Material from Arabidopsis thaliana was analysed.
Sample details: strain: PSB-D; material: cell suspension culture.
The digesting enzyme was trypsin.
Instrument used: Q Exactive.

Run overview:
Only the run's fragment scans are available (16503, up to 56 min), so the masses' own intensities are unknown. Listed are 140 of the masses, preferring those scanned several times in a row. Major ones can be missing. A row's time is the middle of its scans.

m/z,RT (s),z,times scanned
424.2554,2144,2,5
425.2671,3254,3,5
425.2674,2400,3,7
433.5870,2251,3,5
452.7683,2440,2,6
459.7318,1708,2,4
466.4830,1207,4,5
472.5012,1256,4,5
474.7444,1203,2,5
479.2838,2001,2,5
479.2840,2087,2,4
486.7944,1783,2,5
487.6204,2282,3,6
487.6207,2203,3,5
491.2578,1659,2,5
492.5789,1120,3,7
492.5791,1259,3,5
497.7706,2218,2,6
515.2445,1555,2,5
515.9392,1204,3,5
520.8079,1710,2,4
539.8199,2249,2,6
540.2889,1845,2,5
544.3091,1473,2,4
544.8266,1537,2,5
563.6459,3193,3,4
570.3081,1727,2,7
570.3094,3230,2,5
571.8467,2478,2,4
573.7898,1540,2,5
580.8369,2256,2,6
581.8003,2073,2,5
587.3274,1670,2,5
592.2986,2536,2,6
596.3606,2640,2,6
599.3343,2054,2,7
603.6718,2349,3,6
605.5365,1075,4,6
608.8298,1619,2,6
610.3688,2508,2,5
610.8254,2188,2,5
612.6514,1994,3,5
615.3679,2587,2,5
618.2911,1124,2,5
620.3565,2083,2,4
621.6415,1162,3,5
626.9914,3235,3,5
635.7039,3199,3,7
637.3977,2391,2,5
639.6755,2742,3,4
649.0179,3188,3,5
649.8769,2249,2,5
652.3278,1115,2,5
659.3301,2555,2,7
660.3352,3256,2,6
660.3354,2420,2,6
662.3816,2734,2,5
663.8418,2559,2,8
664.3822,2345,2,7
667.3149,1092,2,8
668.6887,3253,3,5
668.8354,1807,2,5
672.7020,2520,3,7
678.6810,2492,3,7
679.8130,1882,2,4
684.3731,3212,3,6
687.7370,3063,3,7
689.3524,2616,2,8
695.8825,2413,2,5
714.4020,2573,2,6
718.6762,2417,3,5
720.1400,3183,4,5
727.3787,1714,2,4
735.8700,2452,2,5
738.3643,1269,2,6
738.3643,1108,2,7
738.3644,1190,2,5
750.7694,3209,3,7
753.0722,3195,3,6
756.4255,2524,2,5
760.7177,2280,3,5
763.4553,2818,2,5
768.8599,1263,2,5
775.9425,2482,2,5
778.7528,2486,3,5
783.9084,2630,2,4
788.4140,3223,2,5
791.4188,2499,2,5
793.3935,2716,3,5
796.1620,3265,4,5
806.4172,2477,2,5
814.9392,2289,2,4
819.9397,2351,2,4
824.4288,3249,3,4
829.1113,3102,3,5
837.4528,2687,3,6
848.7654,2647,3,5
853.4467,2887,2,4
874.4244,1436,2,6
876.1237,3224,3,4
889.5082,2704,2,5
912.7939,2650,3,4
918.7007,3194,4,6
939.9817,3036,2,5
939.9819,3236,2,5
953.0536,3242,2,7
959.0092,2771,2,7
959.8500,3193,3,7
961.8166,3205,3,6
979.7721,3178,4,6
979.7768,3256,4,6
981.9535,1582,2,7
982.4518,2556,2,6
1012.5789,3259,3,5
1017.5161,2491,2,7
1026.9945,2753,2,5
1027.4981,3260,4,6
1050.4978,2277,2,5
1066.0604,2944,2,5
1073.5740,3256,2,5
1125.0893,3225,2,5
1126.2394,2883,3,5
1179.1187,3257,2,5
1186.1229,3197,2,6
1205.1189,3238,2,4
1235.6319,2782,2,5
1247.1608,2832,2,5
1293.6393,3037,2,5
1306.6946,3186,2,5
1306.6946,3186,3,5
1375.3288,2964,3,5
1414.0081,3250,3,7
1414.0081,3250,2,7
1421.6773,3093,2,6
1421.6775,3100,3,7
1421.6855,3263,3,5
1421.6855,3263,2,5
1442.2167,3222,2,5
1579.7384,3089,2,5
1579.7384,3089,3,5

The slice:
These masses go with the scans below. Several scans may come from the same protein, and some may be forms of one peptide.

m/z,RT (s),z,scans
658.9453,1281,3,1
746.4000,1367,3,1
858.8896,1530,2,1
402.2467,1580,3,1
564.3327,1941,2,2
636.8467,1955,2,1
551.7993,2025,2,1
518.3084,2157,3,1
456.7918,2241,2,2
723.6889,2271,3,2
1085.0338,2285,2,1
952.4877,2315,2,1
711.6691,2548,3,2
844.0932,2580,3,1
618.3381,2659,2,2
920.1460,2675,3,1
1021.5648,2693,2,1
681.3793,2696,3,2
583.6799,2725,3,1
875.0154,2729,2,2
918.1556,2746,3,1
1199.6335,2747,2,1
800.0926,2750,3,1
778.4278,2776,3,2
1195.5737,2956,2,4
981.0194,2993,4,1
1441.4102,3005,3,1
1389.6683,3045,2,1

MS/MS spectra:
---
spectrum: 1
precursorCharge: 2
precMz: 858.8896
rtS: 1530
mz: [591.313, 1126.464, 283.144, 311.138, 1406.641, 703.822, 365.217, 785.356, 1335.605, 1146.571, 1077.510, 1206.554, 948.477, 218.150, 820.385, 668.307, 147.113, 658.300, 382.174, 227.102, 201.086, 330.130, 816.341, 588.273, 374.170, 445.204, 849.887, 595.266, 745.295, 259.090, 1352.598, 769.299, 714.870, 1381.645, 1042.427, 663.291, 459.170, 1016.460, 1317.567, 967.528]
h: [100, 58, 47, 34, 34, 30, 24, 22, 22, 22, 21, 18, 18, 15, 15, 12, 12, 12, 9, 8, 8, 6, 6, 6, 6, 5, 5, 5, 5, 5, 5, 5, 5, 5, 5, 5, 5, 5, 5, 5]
Best candidate: FYAEEEKNDPEFAK
Est. probability: 0.99
Runners-up: nothing close
Fragment matches: y5 591.313, b9 1126.464, a2 283.144, b2 311.138, y12 1406.641, y12^2 703.822, y3 365.217, y13^2 785.356, y11 1335.605, y9 1077.510, y10 1206.554, y8 948.477, y2 218.150, y7 820.385, y11^2 668.307, y1 147.113, b3 382.174, internal-PE 227.102, internal-AE 201.086, internal-AEE 330.130, internal-PEF 374.170, internal-PEFA 445.204, prec-18^2 849.887, y10-17^2 595.266, internal-EE 259.090, b6 769.299, internal-AEEE 459.170

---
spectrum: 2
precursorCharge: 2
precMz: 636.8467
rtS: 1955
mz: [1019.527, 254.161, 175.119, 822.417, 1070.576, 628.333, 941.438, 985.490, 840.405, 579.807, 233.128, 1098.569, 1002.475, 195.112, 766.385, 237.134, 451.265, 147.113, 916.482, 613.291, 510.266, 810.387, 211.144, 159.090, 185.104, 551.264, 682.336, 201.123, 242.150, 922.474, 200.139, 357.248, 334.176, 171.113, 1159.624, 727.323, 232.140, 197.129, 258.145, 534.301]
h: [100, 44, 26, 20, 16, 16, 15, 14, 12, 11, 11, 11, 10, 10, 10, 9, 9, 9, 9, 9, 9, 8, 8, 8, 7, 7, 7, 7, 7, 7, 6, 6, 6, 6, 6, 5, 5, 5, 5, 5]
Best candidate: PRPGVWEYLR
Est. probability: 0.99
Runners-up: nothing close
Fragment matches: y8 1019.527, b2 254.161, y1 175.119, b7 822.417, a9 1070.576, prec-17^2 628.333, b8 985.490, y9-17^2 579.807, b9 1098.569, y5 766.385, b2-17 237.134, y3 451.265, y8^2 510.266, imm(W) 159.090, y7 922.474

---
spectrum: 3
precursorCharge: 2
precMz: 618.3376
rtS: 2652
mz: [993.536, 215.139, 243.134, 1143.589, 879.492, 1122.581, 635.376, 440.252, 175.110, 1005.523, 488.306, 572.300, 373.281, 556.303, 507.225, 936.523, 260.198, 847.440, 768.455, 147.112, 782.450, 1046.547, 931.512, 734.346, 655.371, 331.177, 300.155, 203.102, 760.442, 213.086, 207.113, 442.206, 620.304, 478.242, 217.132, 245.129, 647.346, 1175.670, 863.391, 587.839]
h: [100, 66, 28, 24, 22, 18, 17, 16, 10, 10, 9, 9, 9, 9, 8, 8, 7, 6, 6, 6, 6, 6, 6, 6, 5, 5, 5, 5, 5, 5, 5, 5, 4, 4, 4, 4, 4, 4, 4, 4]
Best candidate: LEGGPFFDLLK
Est. probability: 0.99
Runners-up: nothing close
Fragment matches: y9 993.536, a2 215.139, b2 243.134, y7 879.492, y10 1122.581, y5 635.376, y7^2 440.252, y4 488.306, y3 373.281, internal-PFFD 507.225, y8 936.523, y2 260.198, y1 147.112, y6 782.450, b3 300.155, internal-PFFDL 620.304, internal-PF-28 217.132, internal-PF 245.129, b8 863.391
Likely co-fragmented peptide: TTGLTSFPDYLVLHMR [z=3] - b2 203.102, y4 556.303, y5 655.371, y6 768.455, y7 931.512, y8 1046.547, y9 1143.589

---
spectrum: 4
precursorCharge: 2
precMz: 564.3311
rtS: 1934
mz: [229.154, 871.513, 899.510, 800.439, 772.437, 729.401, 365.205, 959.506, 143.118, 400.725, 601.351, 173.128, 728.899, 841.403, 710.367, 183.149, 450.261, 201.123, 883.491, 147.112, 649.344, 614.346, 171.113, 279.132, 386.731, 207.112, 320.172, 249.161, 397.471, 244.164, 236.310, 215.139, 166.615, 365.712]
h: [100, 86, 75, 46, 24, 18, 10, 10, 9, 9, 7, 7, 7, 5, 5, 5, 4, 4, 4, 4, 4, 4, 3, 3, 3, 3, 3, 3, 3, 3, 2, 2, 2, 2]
Best candidate: YRPLAQAVPL
Est. probability: 0.98
Runners-up: nothing close
Fragment matches: y2 229.154, a8 871.513, b8 899.510, b7 800.439, b6 729.401, b6^2 365.205, internal-AV-28 143.118, b7^2 400.725, b5 601.351, b8^2 450.261, internal-AV 171.113, b2 320.172

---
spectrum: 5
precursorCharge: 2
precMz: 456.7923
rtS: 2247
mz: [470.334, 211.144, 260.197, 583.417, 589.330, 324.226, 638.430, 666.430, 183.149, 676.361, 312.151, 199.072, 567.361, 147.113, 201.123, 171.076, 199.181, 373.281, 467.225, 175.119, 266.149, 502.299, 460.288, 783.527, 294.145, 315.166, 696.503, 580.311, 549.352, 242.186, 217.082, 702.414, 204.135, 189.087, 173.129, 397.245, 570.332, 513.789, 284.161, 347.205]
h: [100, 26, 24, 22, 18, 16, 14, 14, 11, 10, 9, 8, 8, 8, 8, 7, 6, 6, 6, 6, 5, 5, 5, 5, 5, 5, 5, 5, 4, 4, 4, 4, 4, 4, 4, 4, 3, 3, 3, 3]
Best candidate: ESLLPLLK
Est. probability: 0.99
Runners-up: nothing close
Fragment matches: y4 470.334, internal-LP 211.144, y2 260.197, y5 583.417, internal-LLP 324.226, internal-LP-28 183.149, b3-18 312.151, b2-18 199.072, y1 147.113, internal-SL 201.123, y3 373.281, y7 783.527, y6 696.503, y2-18 242.186, b2 217.082, a2 189.087, internal-SL-28 173.129

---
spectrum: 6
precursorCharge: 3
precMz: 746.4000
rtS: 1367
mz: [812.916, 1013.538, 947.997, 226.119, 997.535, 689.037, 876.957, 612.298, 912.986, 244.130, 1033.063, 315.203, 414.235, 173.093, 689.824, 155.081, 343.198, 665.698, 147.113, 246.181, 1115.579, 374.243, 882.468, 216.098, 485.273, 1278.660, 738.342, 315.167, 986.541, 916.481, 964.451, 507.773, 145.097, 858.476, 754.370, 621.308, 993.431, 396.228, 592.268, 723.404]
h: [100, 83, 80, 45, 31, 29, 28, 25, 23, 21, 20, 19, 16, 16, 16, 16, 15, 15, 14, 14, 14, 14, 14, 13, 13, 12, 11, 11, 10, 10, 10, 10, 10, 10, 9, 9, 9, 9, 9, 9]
Best candidate: ATAVAAKPEEQKPNSNNIQVK
Est. probability: 0.99
Runners-up: nothing close
Fragment matches: y14^2 812.916, y9 1013.538, y17^2 947.997, b3-18 226.119, y18^2 997.535, y19^3 689.037, y15^2 876.957, internal-PEEQK 612.298, b3 244.130, y19^2 1033.063, a4 315.203, b5 414.235, b2 173.093, b2-18 155.081, b4 343.198, y1 147.113, y2 246.181, y3 374.243, b6 485.273, y8 916.481, a2 145.097, b5-18 396.228

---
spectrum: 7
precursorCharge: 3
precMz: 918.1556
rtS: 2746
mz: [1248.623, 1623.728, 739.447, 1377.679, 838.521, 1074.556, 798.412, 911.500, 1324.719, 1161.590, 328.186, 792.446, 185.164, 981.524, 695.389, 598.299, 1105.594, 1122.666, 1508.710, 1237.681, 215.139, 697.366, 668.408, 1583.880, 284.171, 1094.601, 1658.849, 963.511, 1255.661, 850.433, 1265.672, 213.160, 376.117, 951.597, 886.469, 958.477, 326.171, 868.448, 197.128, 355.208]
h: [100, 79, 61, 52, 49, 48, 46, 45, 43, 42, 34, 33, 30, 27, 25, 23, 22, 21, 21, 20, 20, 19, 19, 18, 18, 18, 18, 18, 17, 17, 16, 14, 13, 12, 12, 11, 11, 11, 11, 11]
Best candidate: ELDGKPDLIIGNYSDGNLVASLLAHK
Est. probability: 0.99
Runners-up: nothing close
Fragment matches: y7 739.447, y8 838.521, y13 1324.719, b9 981.524, y21^2 1105.594, y11 1122.666, y12 1237.681, a2 215.139, y6 668.408, y2 284.171, b10 1094.601, y16 1658.849, b9-18 963.511, y24^2 1255.661, b8-18 850.433, b12 1265.672, y9 951.597, y17^2 886.469, internal-PDL 326.171, b8 868.448, y3 355.208
Likely co-fragmented peptide: LVDMESSYLTVEFFR [z=2] - b2 213.160, b3 328.186, y4 598.299, y5 697.366, y6 798.412, y7 911.500, y8 1074.556, y9 1161.590, y10 1248.623, y12 1508.710, y13 1623.728

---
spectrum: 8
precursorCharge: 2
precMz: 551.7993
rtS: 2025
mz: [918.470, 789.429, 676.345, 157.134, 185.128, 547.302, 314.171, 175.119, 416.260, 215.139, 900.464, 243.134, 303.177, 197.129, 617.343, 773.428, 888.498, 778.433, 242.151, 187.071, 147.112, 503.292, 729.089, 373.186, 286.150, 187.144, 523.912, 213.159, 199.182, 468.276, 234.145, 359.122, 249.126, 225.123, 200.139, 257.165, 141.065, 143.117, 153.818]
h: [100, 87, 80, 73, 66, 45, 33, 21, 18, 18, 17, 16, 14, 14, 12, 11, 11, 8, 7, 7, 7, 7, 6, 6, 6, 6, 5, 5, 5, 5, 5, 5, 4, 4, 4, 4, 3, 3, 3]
Best candidate: ALEIEMLQR
Est. probability: 0.99
Runners-up: nothing close
Fragment matches: y7 918.470, y6 789.429, y5 676.345, a2 157.134, b2 185.128, y4 547.302, b3 314.171, y1 175.119, y3 416.260, internal-LE-28 215.139, y7-18 900.464, internal-LE 243.134, y2 303.177, internal-LQ 242.151, y2-17 286.150, internal-LE-18 225.123

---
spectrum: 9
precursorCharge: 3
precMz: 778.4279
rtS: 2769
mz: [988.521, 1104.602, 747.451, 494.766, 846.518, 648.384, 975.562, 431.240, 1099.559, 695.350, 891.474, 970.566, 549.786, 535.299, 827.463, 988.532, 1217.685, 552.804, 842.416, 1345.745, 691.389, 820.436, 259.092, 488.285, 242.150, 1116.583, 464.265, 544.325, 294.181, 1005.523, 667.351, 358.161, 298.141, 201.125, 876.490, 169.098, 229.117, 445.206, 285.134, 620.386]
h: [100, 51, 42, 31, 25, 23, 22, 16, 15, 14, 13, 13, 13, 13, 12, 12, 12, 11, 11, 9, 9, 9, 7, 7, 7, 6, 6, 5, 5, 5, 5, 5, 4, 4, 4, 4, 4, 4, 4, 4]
Best candidate: VNLHALVVEELQPAEFLHFK
Est. probability: 0.99
Runners-up: nothing close
Fragment matches: y8 988.521, b10 1104.602, b7 747.451, y8^2 494.766, b8 846.518, b6 648.384, b9 975.562, y3 431.240, y9-17 1099.559, internal-PAEFLH 695.350, y7 891.474, y9-18^2 549.786, b5 535.299, b11 1217.685, b10^2 552.804, b12 1345.745, y5 691.389, y6 820.436, internal-EE 259.092, b9^2 488.285, internal-LQ 242.150, y9 1116.583, b4 464.265, y4 544.325, y2 294.181, internal-VEE 358.161, internal-PAE 298.141, internal-VE-28 201.125, internal-PA 169.098, internal-VE 229.117, internal-PAEF 445.206, internal-HF 285.134, a6 620.386

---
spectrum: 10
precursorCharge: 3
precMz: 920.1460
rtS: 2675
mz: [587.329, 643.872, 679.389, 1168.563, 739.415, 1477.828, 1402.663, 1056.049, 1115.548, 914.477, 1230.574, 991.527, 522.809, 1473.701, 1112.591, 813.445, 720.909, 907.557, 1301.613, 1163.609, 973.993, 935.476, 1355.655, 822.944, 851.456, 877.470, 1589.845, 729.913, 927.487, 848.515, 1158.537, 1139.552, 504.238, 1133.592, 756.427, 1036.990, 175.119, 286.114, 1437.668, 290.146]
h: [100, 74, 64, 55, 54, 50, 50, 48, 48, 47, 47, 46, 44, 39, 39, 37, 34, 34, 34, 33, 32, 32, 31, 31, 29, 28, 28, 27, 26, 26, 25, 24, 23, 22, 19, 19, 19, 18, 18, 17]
Best candidate: NGNFTLELDFEPFNASIPRPTLHK at M+1
Est. probability: 0.90
Runners-up: nothing close
Fragment matches: y13^2 739.415, y13 1477.828, y18^2 1056.049, y17^2 991.527, y19^2 1112.591, y15^2 877.470, y14-17 1589.845, y7 848.515, b3 286.114

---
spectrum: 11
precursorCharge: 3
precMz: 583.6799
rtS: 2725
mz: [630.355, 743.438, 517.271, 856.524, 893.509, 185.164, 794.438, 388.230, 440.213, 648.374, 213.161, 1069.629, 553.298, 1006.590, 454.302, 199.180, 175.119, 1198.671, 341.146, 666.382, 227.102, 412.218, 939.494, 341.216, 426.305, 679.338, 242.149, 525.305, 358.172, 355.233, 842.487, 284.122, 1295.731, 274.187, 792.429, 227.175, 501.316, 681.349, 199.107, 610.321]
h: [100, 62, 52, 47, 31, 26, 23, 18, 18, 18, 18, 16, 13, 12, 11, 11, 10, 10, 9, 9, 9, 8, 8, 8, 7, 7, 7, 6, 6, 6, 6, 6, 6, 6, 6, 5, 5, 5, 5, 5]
Best candidate: LVAGLPEGGVLLLENVR
Est. probability: 0.99
Runners-up: nothing close
Fragment matches: y5 630.355, y6 743.438, y4 517.271, y7 856.524, b10 893.509, a2 185.164, b9 794.438, y3 388.230, internal-PEGGV 440.213, y12^2 648.374, b2 213.161, y10 1069.629, internal-PEGGVL 553.298, b11 1006.590, b5 454.302, internal-LL-28 199.180, y1 175.119, y11 1198.671, internal-PEGG 341.146, internal-PE 227.102, b4 341.216, a5 426.305, internal-AGL 242.149, internal-PEG 284.122, y12 1295.731, y2 274.187, internal-LL 227.175, internal-PE-28 199.107

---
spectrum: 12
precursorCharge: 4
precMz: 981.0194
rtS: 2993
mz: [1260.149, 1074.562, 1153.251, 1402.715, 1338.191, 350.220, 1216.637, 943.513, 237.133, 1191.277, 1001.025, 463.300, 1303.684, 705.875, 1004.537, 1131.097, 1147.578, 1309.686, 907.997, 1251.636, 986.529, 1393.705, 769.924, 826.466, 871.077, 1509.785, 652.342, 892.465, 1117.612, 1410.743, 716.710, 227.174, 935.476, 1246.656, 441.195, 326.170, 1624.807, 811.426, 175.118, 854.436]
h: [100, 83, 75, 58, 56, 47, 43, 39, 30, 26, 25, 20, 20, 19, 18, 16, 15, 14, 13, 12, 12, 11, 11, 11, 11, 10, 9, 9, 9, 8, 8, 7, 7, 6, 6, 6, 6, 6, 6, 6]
Best candidate: VHILPLDDTIEGVSGNIFDAYLKPYFLEAYRPVR
Est. probability: 0.99
Runners-up: nothing close
Fragment matches: y21^2 1260.149, y17^2 1074.562, y24^2 1402.715, y23^2 1338.191, b3 350.220, y20^2 1216.637, y15^2 943.513, b2 237.133, y31^3 1191.277, y16^2 1001.025, b4 463.300, b12 1303.684, y11^2 705.875, b9 1004.537, y18^2 1131.097, y22^2 1309.686, y14^2 907.997, y21-17^2 1251.636, b9-18 986.529, y11-17 1393.705, y12^2 769.924, y13^2 826.466, y26^2 1509.785, b12^2 652.342, y23^3 892.465, b10 1117.612, y11 1410.743, y17^3 716.710, internal-IL 227.174, y24^3 935.476, b11 1246.656, internal-PLDD 441.195, internal-PLD 326.170, y28^2 1624.807, y20^3 811.426, y1 175.118

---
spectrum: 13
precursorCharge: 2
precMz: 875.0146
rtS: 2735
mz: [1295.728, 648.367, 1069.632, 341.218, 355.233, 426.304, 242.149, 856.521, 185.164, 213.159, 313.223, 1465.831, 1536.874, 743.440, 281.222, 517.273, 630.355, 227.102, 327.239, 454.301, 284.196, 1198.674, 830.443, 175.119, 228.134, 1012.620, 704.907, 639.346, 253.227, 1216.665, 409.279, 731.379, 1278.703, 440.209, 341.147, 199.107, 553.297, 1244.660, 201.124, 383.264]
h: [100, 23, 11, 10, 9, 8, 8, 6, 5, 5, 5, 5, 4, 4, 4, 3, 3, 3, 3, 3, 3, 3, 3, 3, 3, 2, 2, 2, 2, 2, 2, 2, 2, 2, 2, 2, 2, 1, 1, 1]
The same neutral mass as scan 11, at another charge and at about the same time. Recurring here: scan 11's y4, y5, y6, y7, y10, y11, y12 and y12^2.
Best candidate: LVAGLPEGGVLLLENVR
Est. probability: 0.99
Runners-up: nothing close
Fragment matches: y12 1295.728, y12^2 648.367, y10 1069.632, b4 341.218, a5 426.304, internal-AGL 242.149, y7 856.521, a2 185.164, b2 213.159, a4 313.223, y14 1465.831, y15 1536.874, y6 743.440, y4 517.273, y5 630.355, internal-PE 227.102, b5 454.301, b3 284.196, y11 1198.674, y1 175.119, internal-VAG 228.134, y9 1012.620, y13^2 704.907, y12-17 1278.703, internal-PEGGV 440.209, internal-PEGG 341.147, internal-PE-28 199.107, internal-PEGGVL 553.297, internal-GVLL 383.264

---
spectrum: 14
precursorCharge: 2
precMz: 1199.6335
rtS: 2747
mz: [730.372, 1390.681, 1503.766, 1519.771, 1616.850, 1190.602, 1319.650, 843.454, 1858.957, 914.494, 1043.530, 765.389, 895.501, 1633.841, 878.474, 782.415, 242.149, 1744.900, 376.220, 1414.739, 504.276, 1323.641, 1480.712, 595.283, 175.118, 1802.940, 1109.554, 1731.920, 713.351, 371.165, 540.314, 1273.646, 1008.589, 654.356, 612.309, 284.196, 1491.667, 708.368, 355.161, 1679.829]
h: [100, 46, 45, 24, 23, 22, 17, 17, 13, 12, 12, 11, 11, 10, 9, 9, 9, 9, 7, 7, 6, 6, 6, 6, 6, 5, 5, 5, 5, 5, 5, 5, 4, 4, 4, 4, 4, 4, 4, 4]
Best candidate: GILQQNQIIAEFEALPEQTQK
Est. probability: 0.99
Runners-up: nothing close
Fragment matches: y6 730.372, y12 1390.681, y13 1503.766, y14 1616.850, y10 1190.602, y11 1319.650, y7 843.454, y16 1858.957, y8 914.494, y9 1043.530, b7-17 765.389, b8 895.501, b8-17 878.474, b7 782.415, internal-LQ 242.149, y15 1744.900, y3 376.220, y4 504.276, y6-17 713.351, internal-QQN 371.165, b5 540.314, b9 1008.589, b6 654.356, b3 284.196, internal-PEQ 355.161

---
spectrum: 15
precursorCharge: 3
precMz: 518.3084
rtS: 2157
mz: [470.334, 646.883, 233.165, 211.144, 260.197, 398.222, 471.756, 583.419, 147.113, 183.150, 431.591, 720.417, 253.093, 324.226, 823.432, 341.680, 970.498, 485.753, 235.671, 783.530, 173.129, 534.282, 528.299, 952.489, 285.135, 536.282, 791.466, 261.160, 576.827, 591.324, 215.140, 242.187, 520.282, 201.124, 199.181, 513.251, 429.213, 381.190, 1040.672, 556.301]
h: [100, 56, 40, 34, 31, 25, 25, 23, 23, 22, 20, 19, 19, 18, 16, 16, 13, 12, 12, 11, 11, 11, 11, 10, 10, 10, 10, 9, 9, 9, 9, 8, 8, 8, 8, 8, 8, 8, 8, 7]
Against scan 5, this peptide measures about 640.33 Da heavier. The peaks in common include scan 5's y1, y2, y4, y5 and y7.
Best candidate: LFHDKESLLPLLK
Est. probability: 0.99
Runners-up: nothing close
Fragment matches: y4 470.334, y11^2 646.883, a2 233.165, internal-LP 211.144, y2 260.197, b3 398.222, y5 583.419, y1 147.113, internal-LP-28 183.150, y11^3 431.591, y12^2 720.417, internal-HD 253.093, internal-LLP 324.226, b8 970.498, b8^2 485.753, y4^2 235.671, y7 783.530, internal-SL-28 173.129, b8-18 952.489, internal-FH 285.135, b2 261.160, y2-18 242.187, internal-SL 201.124, b4 513.251, b7^2 429.213, internal-HDK 381.190, y9 1040.672

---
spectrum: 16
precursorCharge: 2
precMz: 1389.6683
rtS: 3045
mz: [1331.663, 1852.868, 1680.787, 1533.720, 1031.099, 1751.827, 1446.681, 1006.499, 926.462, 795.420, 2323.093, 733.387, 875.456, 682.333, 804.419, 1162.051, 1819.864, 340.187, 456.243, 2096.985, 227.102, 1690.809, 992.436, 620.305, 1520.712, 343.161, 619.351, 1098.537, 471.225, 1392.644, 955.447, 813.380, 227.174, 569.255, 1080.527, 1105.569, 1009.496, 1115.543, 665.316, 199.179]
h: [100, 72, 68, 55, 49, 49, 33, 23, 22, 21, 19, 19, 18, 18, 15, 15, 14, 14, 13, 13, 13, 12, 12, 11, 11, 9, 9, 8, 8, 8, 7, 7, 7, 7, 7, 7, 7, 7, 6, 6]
Best candidate: ILNDPELMTAFSDPEVMAALQDVMK
Est. probability: 0.99
Runners-up: nothing close
Fragment matches: y12 1331.663, y17 1852.868, y15 1680.787, y14 1533.720, y16 1751.827, y13 1446.681, y9 1006.499, b8 926.462, b7 795.420, y21 2323.093, y6 733.387, y8 875.456, b6 682.333, y7 804.419, y21^2 1162.051, internal-PEL 340.187, b4 456.243, y19 2096.985, internal-PE 227.102, y5 620.305, internal-LND 343.161, b10 1098.537, internal-PELM 471.225, b2 227.174, b10-18 1080.527, y10 1105.569, b9-18 1009.496, b6-17 665.316, a2 199.179
Likely co-fragmented peptide: TLISDISDIEGIQNYSDFFPLFSR [z=2] - y5 619.351, y9 1115.543, y11 1392.644, y12 1520.712, y14 1690.809, y15 1819.864

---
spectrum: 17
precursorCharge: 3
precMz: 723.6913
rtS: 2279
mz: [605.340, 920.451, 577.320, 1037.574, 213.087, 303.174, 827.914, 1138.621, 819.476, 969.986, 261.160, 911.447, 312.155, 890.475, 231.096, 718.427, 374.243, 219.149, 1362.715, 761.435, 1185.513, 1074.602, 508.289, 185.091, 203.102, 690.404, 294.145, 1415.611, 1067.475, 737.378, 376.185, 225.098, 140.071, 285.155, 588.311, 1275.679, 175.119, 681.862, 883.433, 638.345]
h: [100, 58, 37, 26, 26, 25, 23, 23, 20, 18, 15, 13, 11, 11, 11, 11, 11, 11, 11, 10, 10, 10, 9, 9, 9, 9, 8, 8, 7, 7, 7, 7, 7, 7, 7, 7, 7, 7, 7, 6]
Best candidate: ETVGQYESHTAFTLPGLYR
Est. probability: 0.99
Runners-up: nothing close
Fragment matches: y5 605.340, y16^2 920.451, y9 1037.574, b2-18 213.087, y5^2 303.174, y14^2 827.914, y10 1138.621, y7 819.476, y17^2 969.986, y16-18^2 911.447, b3-18 312.155, b2 231.096, y6 718.427, y12 1362.715, b11-18 1185.513, y4 508.289, a2 203.102, y13-18^2 737.378, internal-SH 225.098, internal-VGQ 285.155, y5-17 588.311, y11 1275.679, y1 175.119, y12^2 681.862, y15-17^2 883.433, y11^2 638.345
Likely co-fragmented peptide: FLLIAEALPPHAR [z=2] - b2 261.160, b3 374.243, y5 577.320, y6 690.404, y10 1074.602

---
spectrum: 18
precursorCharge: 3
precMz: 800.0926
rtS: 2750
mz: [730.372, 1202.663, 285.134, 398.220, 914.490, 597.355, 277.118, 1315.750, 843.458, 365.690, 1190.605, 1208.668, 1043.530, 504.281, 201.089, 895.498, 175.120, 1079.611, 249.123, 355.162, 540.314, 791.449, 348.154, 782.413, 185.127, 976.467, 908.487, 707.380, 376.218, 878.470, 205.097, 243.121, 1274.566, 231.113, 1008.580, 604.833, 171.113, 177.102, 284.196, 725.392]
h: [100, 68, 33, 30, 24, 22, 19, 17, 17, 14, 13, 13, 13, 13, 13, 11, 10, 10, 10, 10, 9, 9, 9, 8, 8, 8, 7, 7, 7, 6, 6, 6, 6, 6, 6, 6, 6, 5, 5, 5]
Same neutral mass as scan 14, at another charge and at about the same time. Recurring here: that scan's b9, y3, y4, y6, y7, y8, y9 and y10.
Best candidate: GILQQNQIIAEFEALPEQTQK
Est. probability: 0.99
Runners-up: nothing close
Fragment matches: y6 730.372, y8 914.490, internal-EF 277.118, y7 843.458, y6^2 365.690, y10 1190.605, b11 1208.668, y9 1043.530, y4 504.281, internal-AE 201.089, b8 895.498, b10 1079.611, internal-EF-28 249.123, internal-PEQ 355.162, b5 540.314, internal-AEF 348.154, b7 782.413, internal-IA 185.127, y3 376.218, b8-17 878.470, b9 1008.580, b2 171.113, b3 284.196

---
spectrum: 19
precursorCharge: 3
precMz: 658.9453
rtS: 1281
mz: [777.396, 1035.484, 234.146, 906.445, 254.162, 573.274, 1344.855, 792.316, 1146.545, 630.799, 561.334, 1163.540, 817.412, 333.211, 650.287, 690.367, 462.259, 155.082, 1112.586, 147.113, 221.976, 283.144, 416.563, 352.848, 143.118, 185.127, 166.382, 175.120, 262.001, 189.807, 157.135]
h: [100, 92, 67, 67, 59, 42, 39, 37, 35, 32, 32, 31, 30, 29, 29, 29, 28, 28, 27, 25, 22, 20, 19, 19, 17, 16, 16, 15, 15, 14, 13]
Best candidate: no confident match

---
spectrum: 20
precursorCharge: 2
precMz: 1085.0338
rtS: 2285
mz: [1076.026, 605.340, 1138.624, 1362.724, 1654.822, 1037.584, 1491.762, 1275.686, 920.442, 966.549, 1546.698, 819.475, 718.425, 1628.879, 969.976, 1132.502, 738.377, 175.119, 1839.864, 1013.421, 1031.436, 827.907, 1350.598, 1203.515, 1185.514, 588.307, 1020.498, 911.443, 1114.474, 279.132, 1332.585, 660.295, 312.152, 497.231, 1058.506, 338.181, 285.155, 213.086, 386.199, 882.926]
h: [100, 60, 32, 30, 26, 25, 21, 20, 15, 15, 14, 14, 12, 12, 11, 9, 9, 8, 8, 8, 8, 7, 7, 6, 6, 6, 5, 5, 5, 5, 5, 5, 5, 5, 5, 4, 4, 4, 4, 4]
The same neutral mass as scan 17, in a different charge state and at about the same time. Shared peaks include scan 17's y7, y9, y10, y11, y12, y14^2, y16^2 and y17^2.
Best candidate: ETVGQYESHTAFTLPGLYR
Est. probability: 0.99
Runners-up: nothing close
Fragment matches: prec-18^2 1076.026, y5 605.340, y10 1138.624, y12 1362.724, y14 1654.822, y9 1037.584, y13 1491.762, y11 1275.686, y16^2 920.442, y8 966.549, b14-18 1546.698, y7 819.475, y6 718.425, y17^2 969.976, b10 1132.502, y1 175.119, b9-18 1013.421, b9 1031.436, y14^2 827.907, b12 1350.598, b11 1203.515, b11-18 1185.514, y5-17 588.307, y18^2 1020.498, y16-18^2 911.443, b10-18 1114.474, b12-18 1332.585, b6-18 660.295, b3-18 312.152, b5-18 497.231, y2 338.181, internal-VGQ 285.155, b2-18 213.086, y15-18^2 882.926

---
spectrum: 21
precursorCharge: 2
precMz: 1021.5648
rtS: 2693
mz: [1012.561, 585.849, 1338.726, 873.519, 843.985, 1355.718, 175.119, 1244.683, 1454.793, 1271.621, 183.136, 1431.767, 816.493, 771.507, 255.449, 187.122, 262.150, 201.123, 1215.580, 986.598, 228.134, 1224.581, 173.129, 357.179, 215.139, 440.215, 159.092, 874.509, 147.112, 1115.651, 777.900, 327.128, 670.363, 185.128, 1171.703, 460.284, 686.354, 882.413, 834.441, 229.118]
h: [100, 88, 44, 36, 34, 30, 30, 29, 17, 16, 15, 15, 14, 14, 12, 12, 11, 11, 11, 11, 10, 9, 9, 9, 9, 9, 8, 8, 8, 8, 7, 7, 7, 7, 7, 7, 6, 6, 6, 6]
Best candidate: LNETLVSDRNEVLALLSR
Est. probability: 0.90
Runners-up: nothing close
Fragment matches: prec-18^2 1012.561, y10^2 585.849, y12-17 1355.718, y1 175.119, y13-17 1454.793, b11 1271.621, y7 771.507, y2 262.150, internal-LS 201.123, b2 228.134, internal-LS-28 173.129, b3 357.179, internal-TL 215.139, b4-18 440.215, internal-LA 185.128, internal-EV 229.118

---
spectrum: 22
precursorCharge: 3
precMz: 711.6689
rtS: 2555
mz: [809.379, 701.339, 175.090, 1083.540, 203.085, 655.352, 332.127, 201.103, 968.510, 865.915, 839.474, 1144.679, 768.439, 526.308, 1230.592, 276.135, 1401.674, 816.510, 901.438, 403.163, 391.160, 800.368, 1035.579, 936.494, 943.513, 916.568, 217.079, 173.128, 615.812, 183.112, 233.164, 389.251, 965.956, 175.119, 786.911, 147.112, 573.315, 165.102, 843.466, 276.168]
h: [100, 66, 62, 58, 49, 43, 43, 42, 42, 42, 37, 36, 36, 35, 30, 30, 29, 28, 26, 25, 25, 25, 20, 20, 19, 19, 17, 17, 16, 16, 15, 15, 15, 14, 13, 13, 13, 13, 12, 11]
Best candidate: AMEALSEGNFDEAIEHLTR
Est. probability: 0.99
Runners-up: nothing close
Fragment matches: y14^2 809.379, y12^2 701.339, a2 175.090, y9 1083.540, b2 203.085, y5 655.352, b3 332.127, y8 968.510, y15^2 865.915, y7 839.474, y6 768.439, y4 526.308, y12 1401.674, y16^2 901.438, b4 403.163, y14-18^2 800.368, y10^2 615.812, y3 389.251, y17^2 965.956, y1 175.119, y2 276.168

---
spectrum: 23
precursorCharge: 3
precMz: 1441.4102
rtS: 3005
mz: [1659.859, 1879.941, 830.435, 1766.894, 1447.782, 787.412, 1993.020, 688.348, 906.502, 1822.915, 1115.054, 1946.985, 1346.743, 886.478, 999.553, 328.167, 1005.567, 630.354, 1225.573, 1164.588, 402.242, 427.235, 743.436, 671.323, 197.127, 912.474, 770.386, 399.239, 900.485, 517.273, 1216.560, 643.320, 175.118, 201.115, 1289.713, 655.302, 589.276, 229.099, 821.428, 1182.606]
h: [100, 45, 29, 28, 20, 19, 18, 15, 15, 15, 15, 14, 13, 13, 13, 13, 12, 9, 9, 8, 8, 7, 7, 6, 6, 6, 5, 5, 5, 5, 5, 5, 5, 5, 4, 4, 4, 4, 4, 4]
Best candidate: VPMVFNVVILSPHGYFAQDNVLGYPDTGGQVVYILDQVR at M+2
Est. probability: 0.99
Runners-up: nothing close
Fragment matches: y15 1659.859, y17 1879.941, y15^2 830.435, y13 1447.782, b7 787.412, y18 1993.020, b6 688.348, y7 906.502, y16 1822.915, b20^2 1115.054, y12 1346.743, b8 886.478, b3 328.167, y8 1005.567, y5 630.354, b21^2 1164.588, y3 402.242, b4 427.235, y6 743.436, b6-17 671.323, b2 197.127, b7-17 770.386, a4 399.239, y4 517.273, y1 175.118, y11 1289.713, internal-PMVFN 589.276, internal-PM 229.099, y15-18^2 821.428

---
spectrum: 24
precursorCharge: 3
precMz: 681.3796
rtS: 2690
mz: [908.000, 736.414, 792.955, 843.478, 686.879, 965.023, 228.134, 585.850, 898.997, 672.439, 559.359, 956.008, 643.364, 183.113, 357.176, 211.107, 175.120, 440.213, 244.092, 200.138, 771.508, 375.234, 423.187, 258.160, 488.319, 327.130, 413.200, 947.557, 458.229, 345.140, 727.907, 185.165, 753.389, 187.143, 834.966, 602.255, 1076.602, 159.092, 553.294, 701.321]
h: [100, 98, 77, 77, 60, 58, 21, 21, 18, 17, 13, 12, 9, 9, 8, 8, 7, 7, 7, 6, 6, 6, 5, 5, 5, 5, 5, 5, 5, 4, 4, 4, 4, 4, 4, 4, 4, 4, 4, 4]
The same neutral mass as scan 21, in a different charge state and at about the same time. The peaks in common include that scan's b2, b3, y1, y7 and y10^2.
Best candidate: LNETLVSDRNEVLALLSR
Est. probability: 0.99
Runners-up: nothing close
Fragment matches: y16^2 908.000, y13^2 736.414, y14^2 792.955, y15^2 843.478, y12^2 686.879, y17^2 965.023, b2 228.134, y10^2 585.850, y16-18^2 898.997, y6 672.439, y5 559.359, y17-18^2 956.008, y11^2 643.364, b3 357.176, b2-17 211.107, y1 175.120, b4-18 440.213, internal-NE 244.092, a2 200.138, y7 771.508, y3 375.234, y4 488.319, internal-NET-18 327.130, b4 458.229, internal-NET 345.140, y13-17^2 727.907, y15-17^2 834.966, b5-18 553.294

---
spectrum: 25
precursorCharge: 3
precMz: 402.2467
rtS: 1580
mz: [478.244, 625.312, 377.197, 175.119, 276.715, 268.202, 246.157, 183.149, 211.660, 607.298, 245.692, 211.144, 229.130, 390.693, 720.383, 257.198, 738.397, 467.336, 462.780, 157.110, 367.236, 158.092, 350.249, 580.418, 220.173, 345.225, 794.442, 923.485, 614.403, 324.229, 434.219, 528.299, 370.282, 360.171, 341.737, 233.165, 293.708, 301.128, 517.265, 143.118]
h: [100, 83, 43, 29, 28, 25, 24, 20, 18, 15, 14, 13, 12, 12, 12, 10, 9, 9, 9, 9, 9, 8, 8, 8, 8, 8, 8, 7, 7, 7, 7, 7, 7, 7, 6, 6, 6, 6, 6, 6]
Best candidate: KKPILFTMAR
Est. probability: 0.65
Runners-up: KKPIIFTMAR (0.35)
Leucine and isoleucine cannot be told apart here.
Fragment matches under the best match: y4 478.244, y5 625.312, y3 377.197, y1 175.119, y2 246.157, internal-PI-28 183.149, y5-18 607.298, internal-PI 211.144, y2-17 229.130, y6-18 720.383, b2 257.198, y6 738.397, b4 467.336, y1-18 157.110, y1-17 158.092, b5 580.418, internal-PIL 324.229, y3-17 360.171

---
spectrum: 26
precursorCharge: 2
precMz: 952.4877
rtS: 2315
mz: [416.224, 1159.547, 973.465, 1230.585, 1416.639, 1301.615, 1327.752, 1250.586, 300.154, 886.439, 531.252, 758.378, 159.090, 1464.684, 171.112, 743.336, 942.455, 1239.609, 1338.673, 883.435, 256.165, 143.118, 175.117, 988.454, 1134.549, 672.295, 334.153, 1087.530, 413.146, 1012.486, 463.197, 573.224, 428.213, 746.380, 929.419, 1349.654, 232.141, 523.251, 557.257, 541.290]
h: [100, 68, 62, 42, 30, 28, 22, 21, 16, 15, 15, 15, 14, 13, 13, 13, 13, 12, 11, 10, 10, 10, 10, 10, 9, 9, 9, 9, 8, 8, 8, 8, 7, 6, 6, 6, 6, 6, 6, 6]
Best candidate: LAALADVYVNDAFGTAHR
Est. probability: 0.90
Runners-up: nothing close
Fragment matches: y11 1250.586, y13 1464.684, b3 256.165, y1 175.117, y9 988.454, y10 1087.530, y12 1349.654, y5 541.290

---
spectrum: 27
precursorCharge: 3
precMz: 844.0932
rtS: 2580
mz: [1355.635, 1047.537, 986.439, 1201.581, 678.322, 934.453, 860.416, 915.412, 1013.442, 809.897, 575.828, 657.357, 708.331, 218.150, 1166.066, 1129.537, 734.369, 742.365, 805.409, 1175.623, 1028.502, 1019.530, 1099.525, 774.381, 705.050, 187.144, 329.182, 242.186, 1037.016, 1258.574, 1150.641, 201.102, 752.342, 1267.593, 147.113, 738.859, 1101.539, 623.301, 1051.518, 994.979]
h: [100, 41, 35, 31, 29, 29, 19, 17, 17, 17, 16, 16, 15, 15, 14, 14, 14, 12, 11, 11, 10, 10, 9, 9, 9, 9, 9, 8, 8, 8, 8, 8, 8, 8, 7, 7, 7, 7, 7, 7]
Best candidate: KAEEYLAELKPETLYEEFEAK
Est. probability: 0.99
Runners-up: nothing close
Fragment matches: y11 1355.635, b9 1047.537, y20^2 1201.581, y11^2 678.322, b8 934.453, y7 915.412, y2 218.150, y19^2 1166.066, y9 1129.537, b6 734.369, y12^2 742.365, b7 805.409, b10 1175.623, y8 1028.502, b3 329.182, internal-LK 242.186, y17^2 1037.016, y10 1258.574, y6 752.342, y1 147.113, y18^2 1101.539, y5 623.301

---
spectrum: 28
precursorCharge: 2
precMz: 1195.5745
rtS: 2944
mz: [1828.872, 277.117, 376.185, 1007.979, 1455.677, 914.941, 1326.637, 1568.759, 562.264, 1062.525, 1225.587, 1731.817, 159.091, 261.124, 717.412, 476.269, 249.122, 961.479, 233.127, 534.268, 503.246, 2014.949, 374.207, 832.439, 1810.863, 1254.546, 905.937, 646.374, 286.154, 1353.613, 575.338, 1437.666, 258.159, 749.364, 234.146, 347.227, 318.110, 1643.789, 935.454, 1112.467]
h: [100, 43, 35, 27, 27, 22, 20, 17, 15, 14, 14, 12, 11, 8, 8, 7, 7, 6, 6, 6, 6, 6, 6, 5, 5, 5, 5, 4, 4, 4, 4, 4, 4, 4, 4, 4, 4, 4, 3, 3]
Best candidate: FEVWPYLETYTEDAAVELSK
Est. probability: 0.99
Runners-up: nothing close
Fragment matches: y16 1828.872, b2 277.117, b3 376.185, y17^2 1007.979, y13 1455.677, y16^2 914.941, y12 1326.637, y14 1568.759, b4 562.264, y10 1062.525, y11 1225.587, y15 1731.817, imm(W) 159.091, internal-PY 261.124, y7 717.412, y4 476.269, a2 249.122, y9 961.479, internal-PY-28 233.127, a4 534.268, internal-PYLE 503.246, y17 2014.949, internal-PYL 374.207, y8 832.439, y16-18 1810.863, y16-18^2 905.937, y6 646.374, internal-VW 286.154, y5 575.338, y13-18 1437.666, internal-VW-28 258.159, y2 234.146, y3 347.227, b7 935.454

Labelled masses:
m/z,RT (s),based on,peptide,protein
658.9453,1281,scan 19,unknown,-
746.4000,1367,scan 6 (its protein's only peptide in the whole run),ATAVAAKPEEQKPNSNNIQVK,WDL4 (rests on one peptide)
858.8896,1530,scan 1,FYAEEEKNDPEFAK,PGK3
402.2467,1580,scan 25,KKPILFTMAR (I or L uncertain),SUS1 (or a close relative)
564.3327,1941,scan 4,YRPLAQAVPL,SUS1 (or a close relative)
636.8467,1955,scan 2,PRPGVWEYLR,SUS1
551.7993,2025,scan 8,ALEIEMLQR,SUS1
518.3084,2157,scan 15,LFHDKESLLPLLK,SUS1
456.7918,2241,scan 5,ESLLPLLK,SUS1
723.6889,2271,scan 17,ETVGQYESHTAFTLPGLYR,SUS1
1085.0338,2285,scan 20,ETVGQYESHTAFTLPGLYR,SUS1
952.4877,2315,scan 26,LAALADVYVNDAFGTAHR,PGK3
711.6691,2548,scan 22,AMEALSEGNFDEAIEHLTR,At4g22670
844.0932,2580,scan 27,KAEEYLAELKPETLYEEFEAK,a variant or close relative of SUS1
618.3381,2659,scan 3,LEGGPFFDLLK,SUS1
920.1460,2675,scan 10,NGNFTLELDFEPFNASIPRPTLHK at M+1,SUS1
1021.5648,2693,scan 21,LNETLVSDRNEVLALLSR,a variant or close relative of SUS1
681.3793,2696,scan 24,LNETLVSDRNEVLALLSR,a variant or close relative of SUS1
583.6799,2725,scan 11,LVAGLPEGGVLLLENVR,PGK3
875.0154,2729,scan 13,LVAGLPEGGVLLLENVR,PGK3
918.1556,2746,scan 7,ELDGKPDLIIGNYSDGNLVASLLAHK,SUS1 (or a close relative)
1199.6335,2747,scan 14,GILQQNQIIAEFEALPEQTQK,a variant or close relative of SUS1
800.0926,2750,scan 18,GILQQNQIIAEFEALPEQTQK,a variant or close relative of SUS1
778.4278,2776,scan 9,VNLHALVVEELQPAEFLHFK,SUS1
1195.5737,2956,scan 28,FEVWPYLETYTEDAAVELSK,SUS1
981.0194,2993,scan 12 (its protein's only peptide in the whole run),VHILPLDDTIEGVSGNIFDAYLKPYFLEAYRPVR,CDC48D (rests on one peptide)
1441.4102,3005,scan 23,VPMVFNVVILSPHGYFAQDNVLGYPDTGGQVVYILDQVR at M+2,SUS1
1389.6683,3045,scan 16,ILNDPELMTAFSDPEVMAALQDVMK,At4g22670

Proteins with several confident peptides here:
- Scans 1, 11, 13 and 26: 3 peptides of Phosphoglycerate kinase 3, cytosolic (PGK3, Q9SAJ4). These scans cover residues 106-136 and 138-155 of its 401 residues.
- Scans 2, 3, 4, 5, 7, 8, 9, 10, 14, 15, 17, 18, 20, 21, 23, 24, 25, 27 and 28: 16 peptides of Sucrose synthase 1 (SUS1, P49040) or of its close relatives.
- Scans 16 and 22: 2 peptides of FAM10 family protein At4g22670 (At4g22670, Q93YR3). These scans cover residues 130-148 and 388-412 of its 441 residues.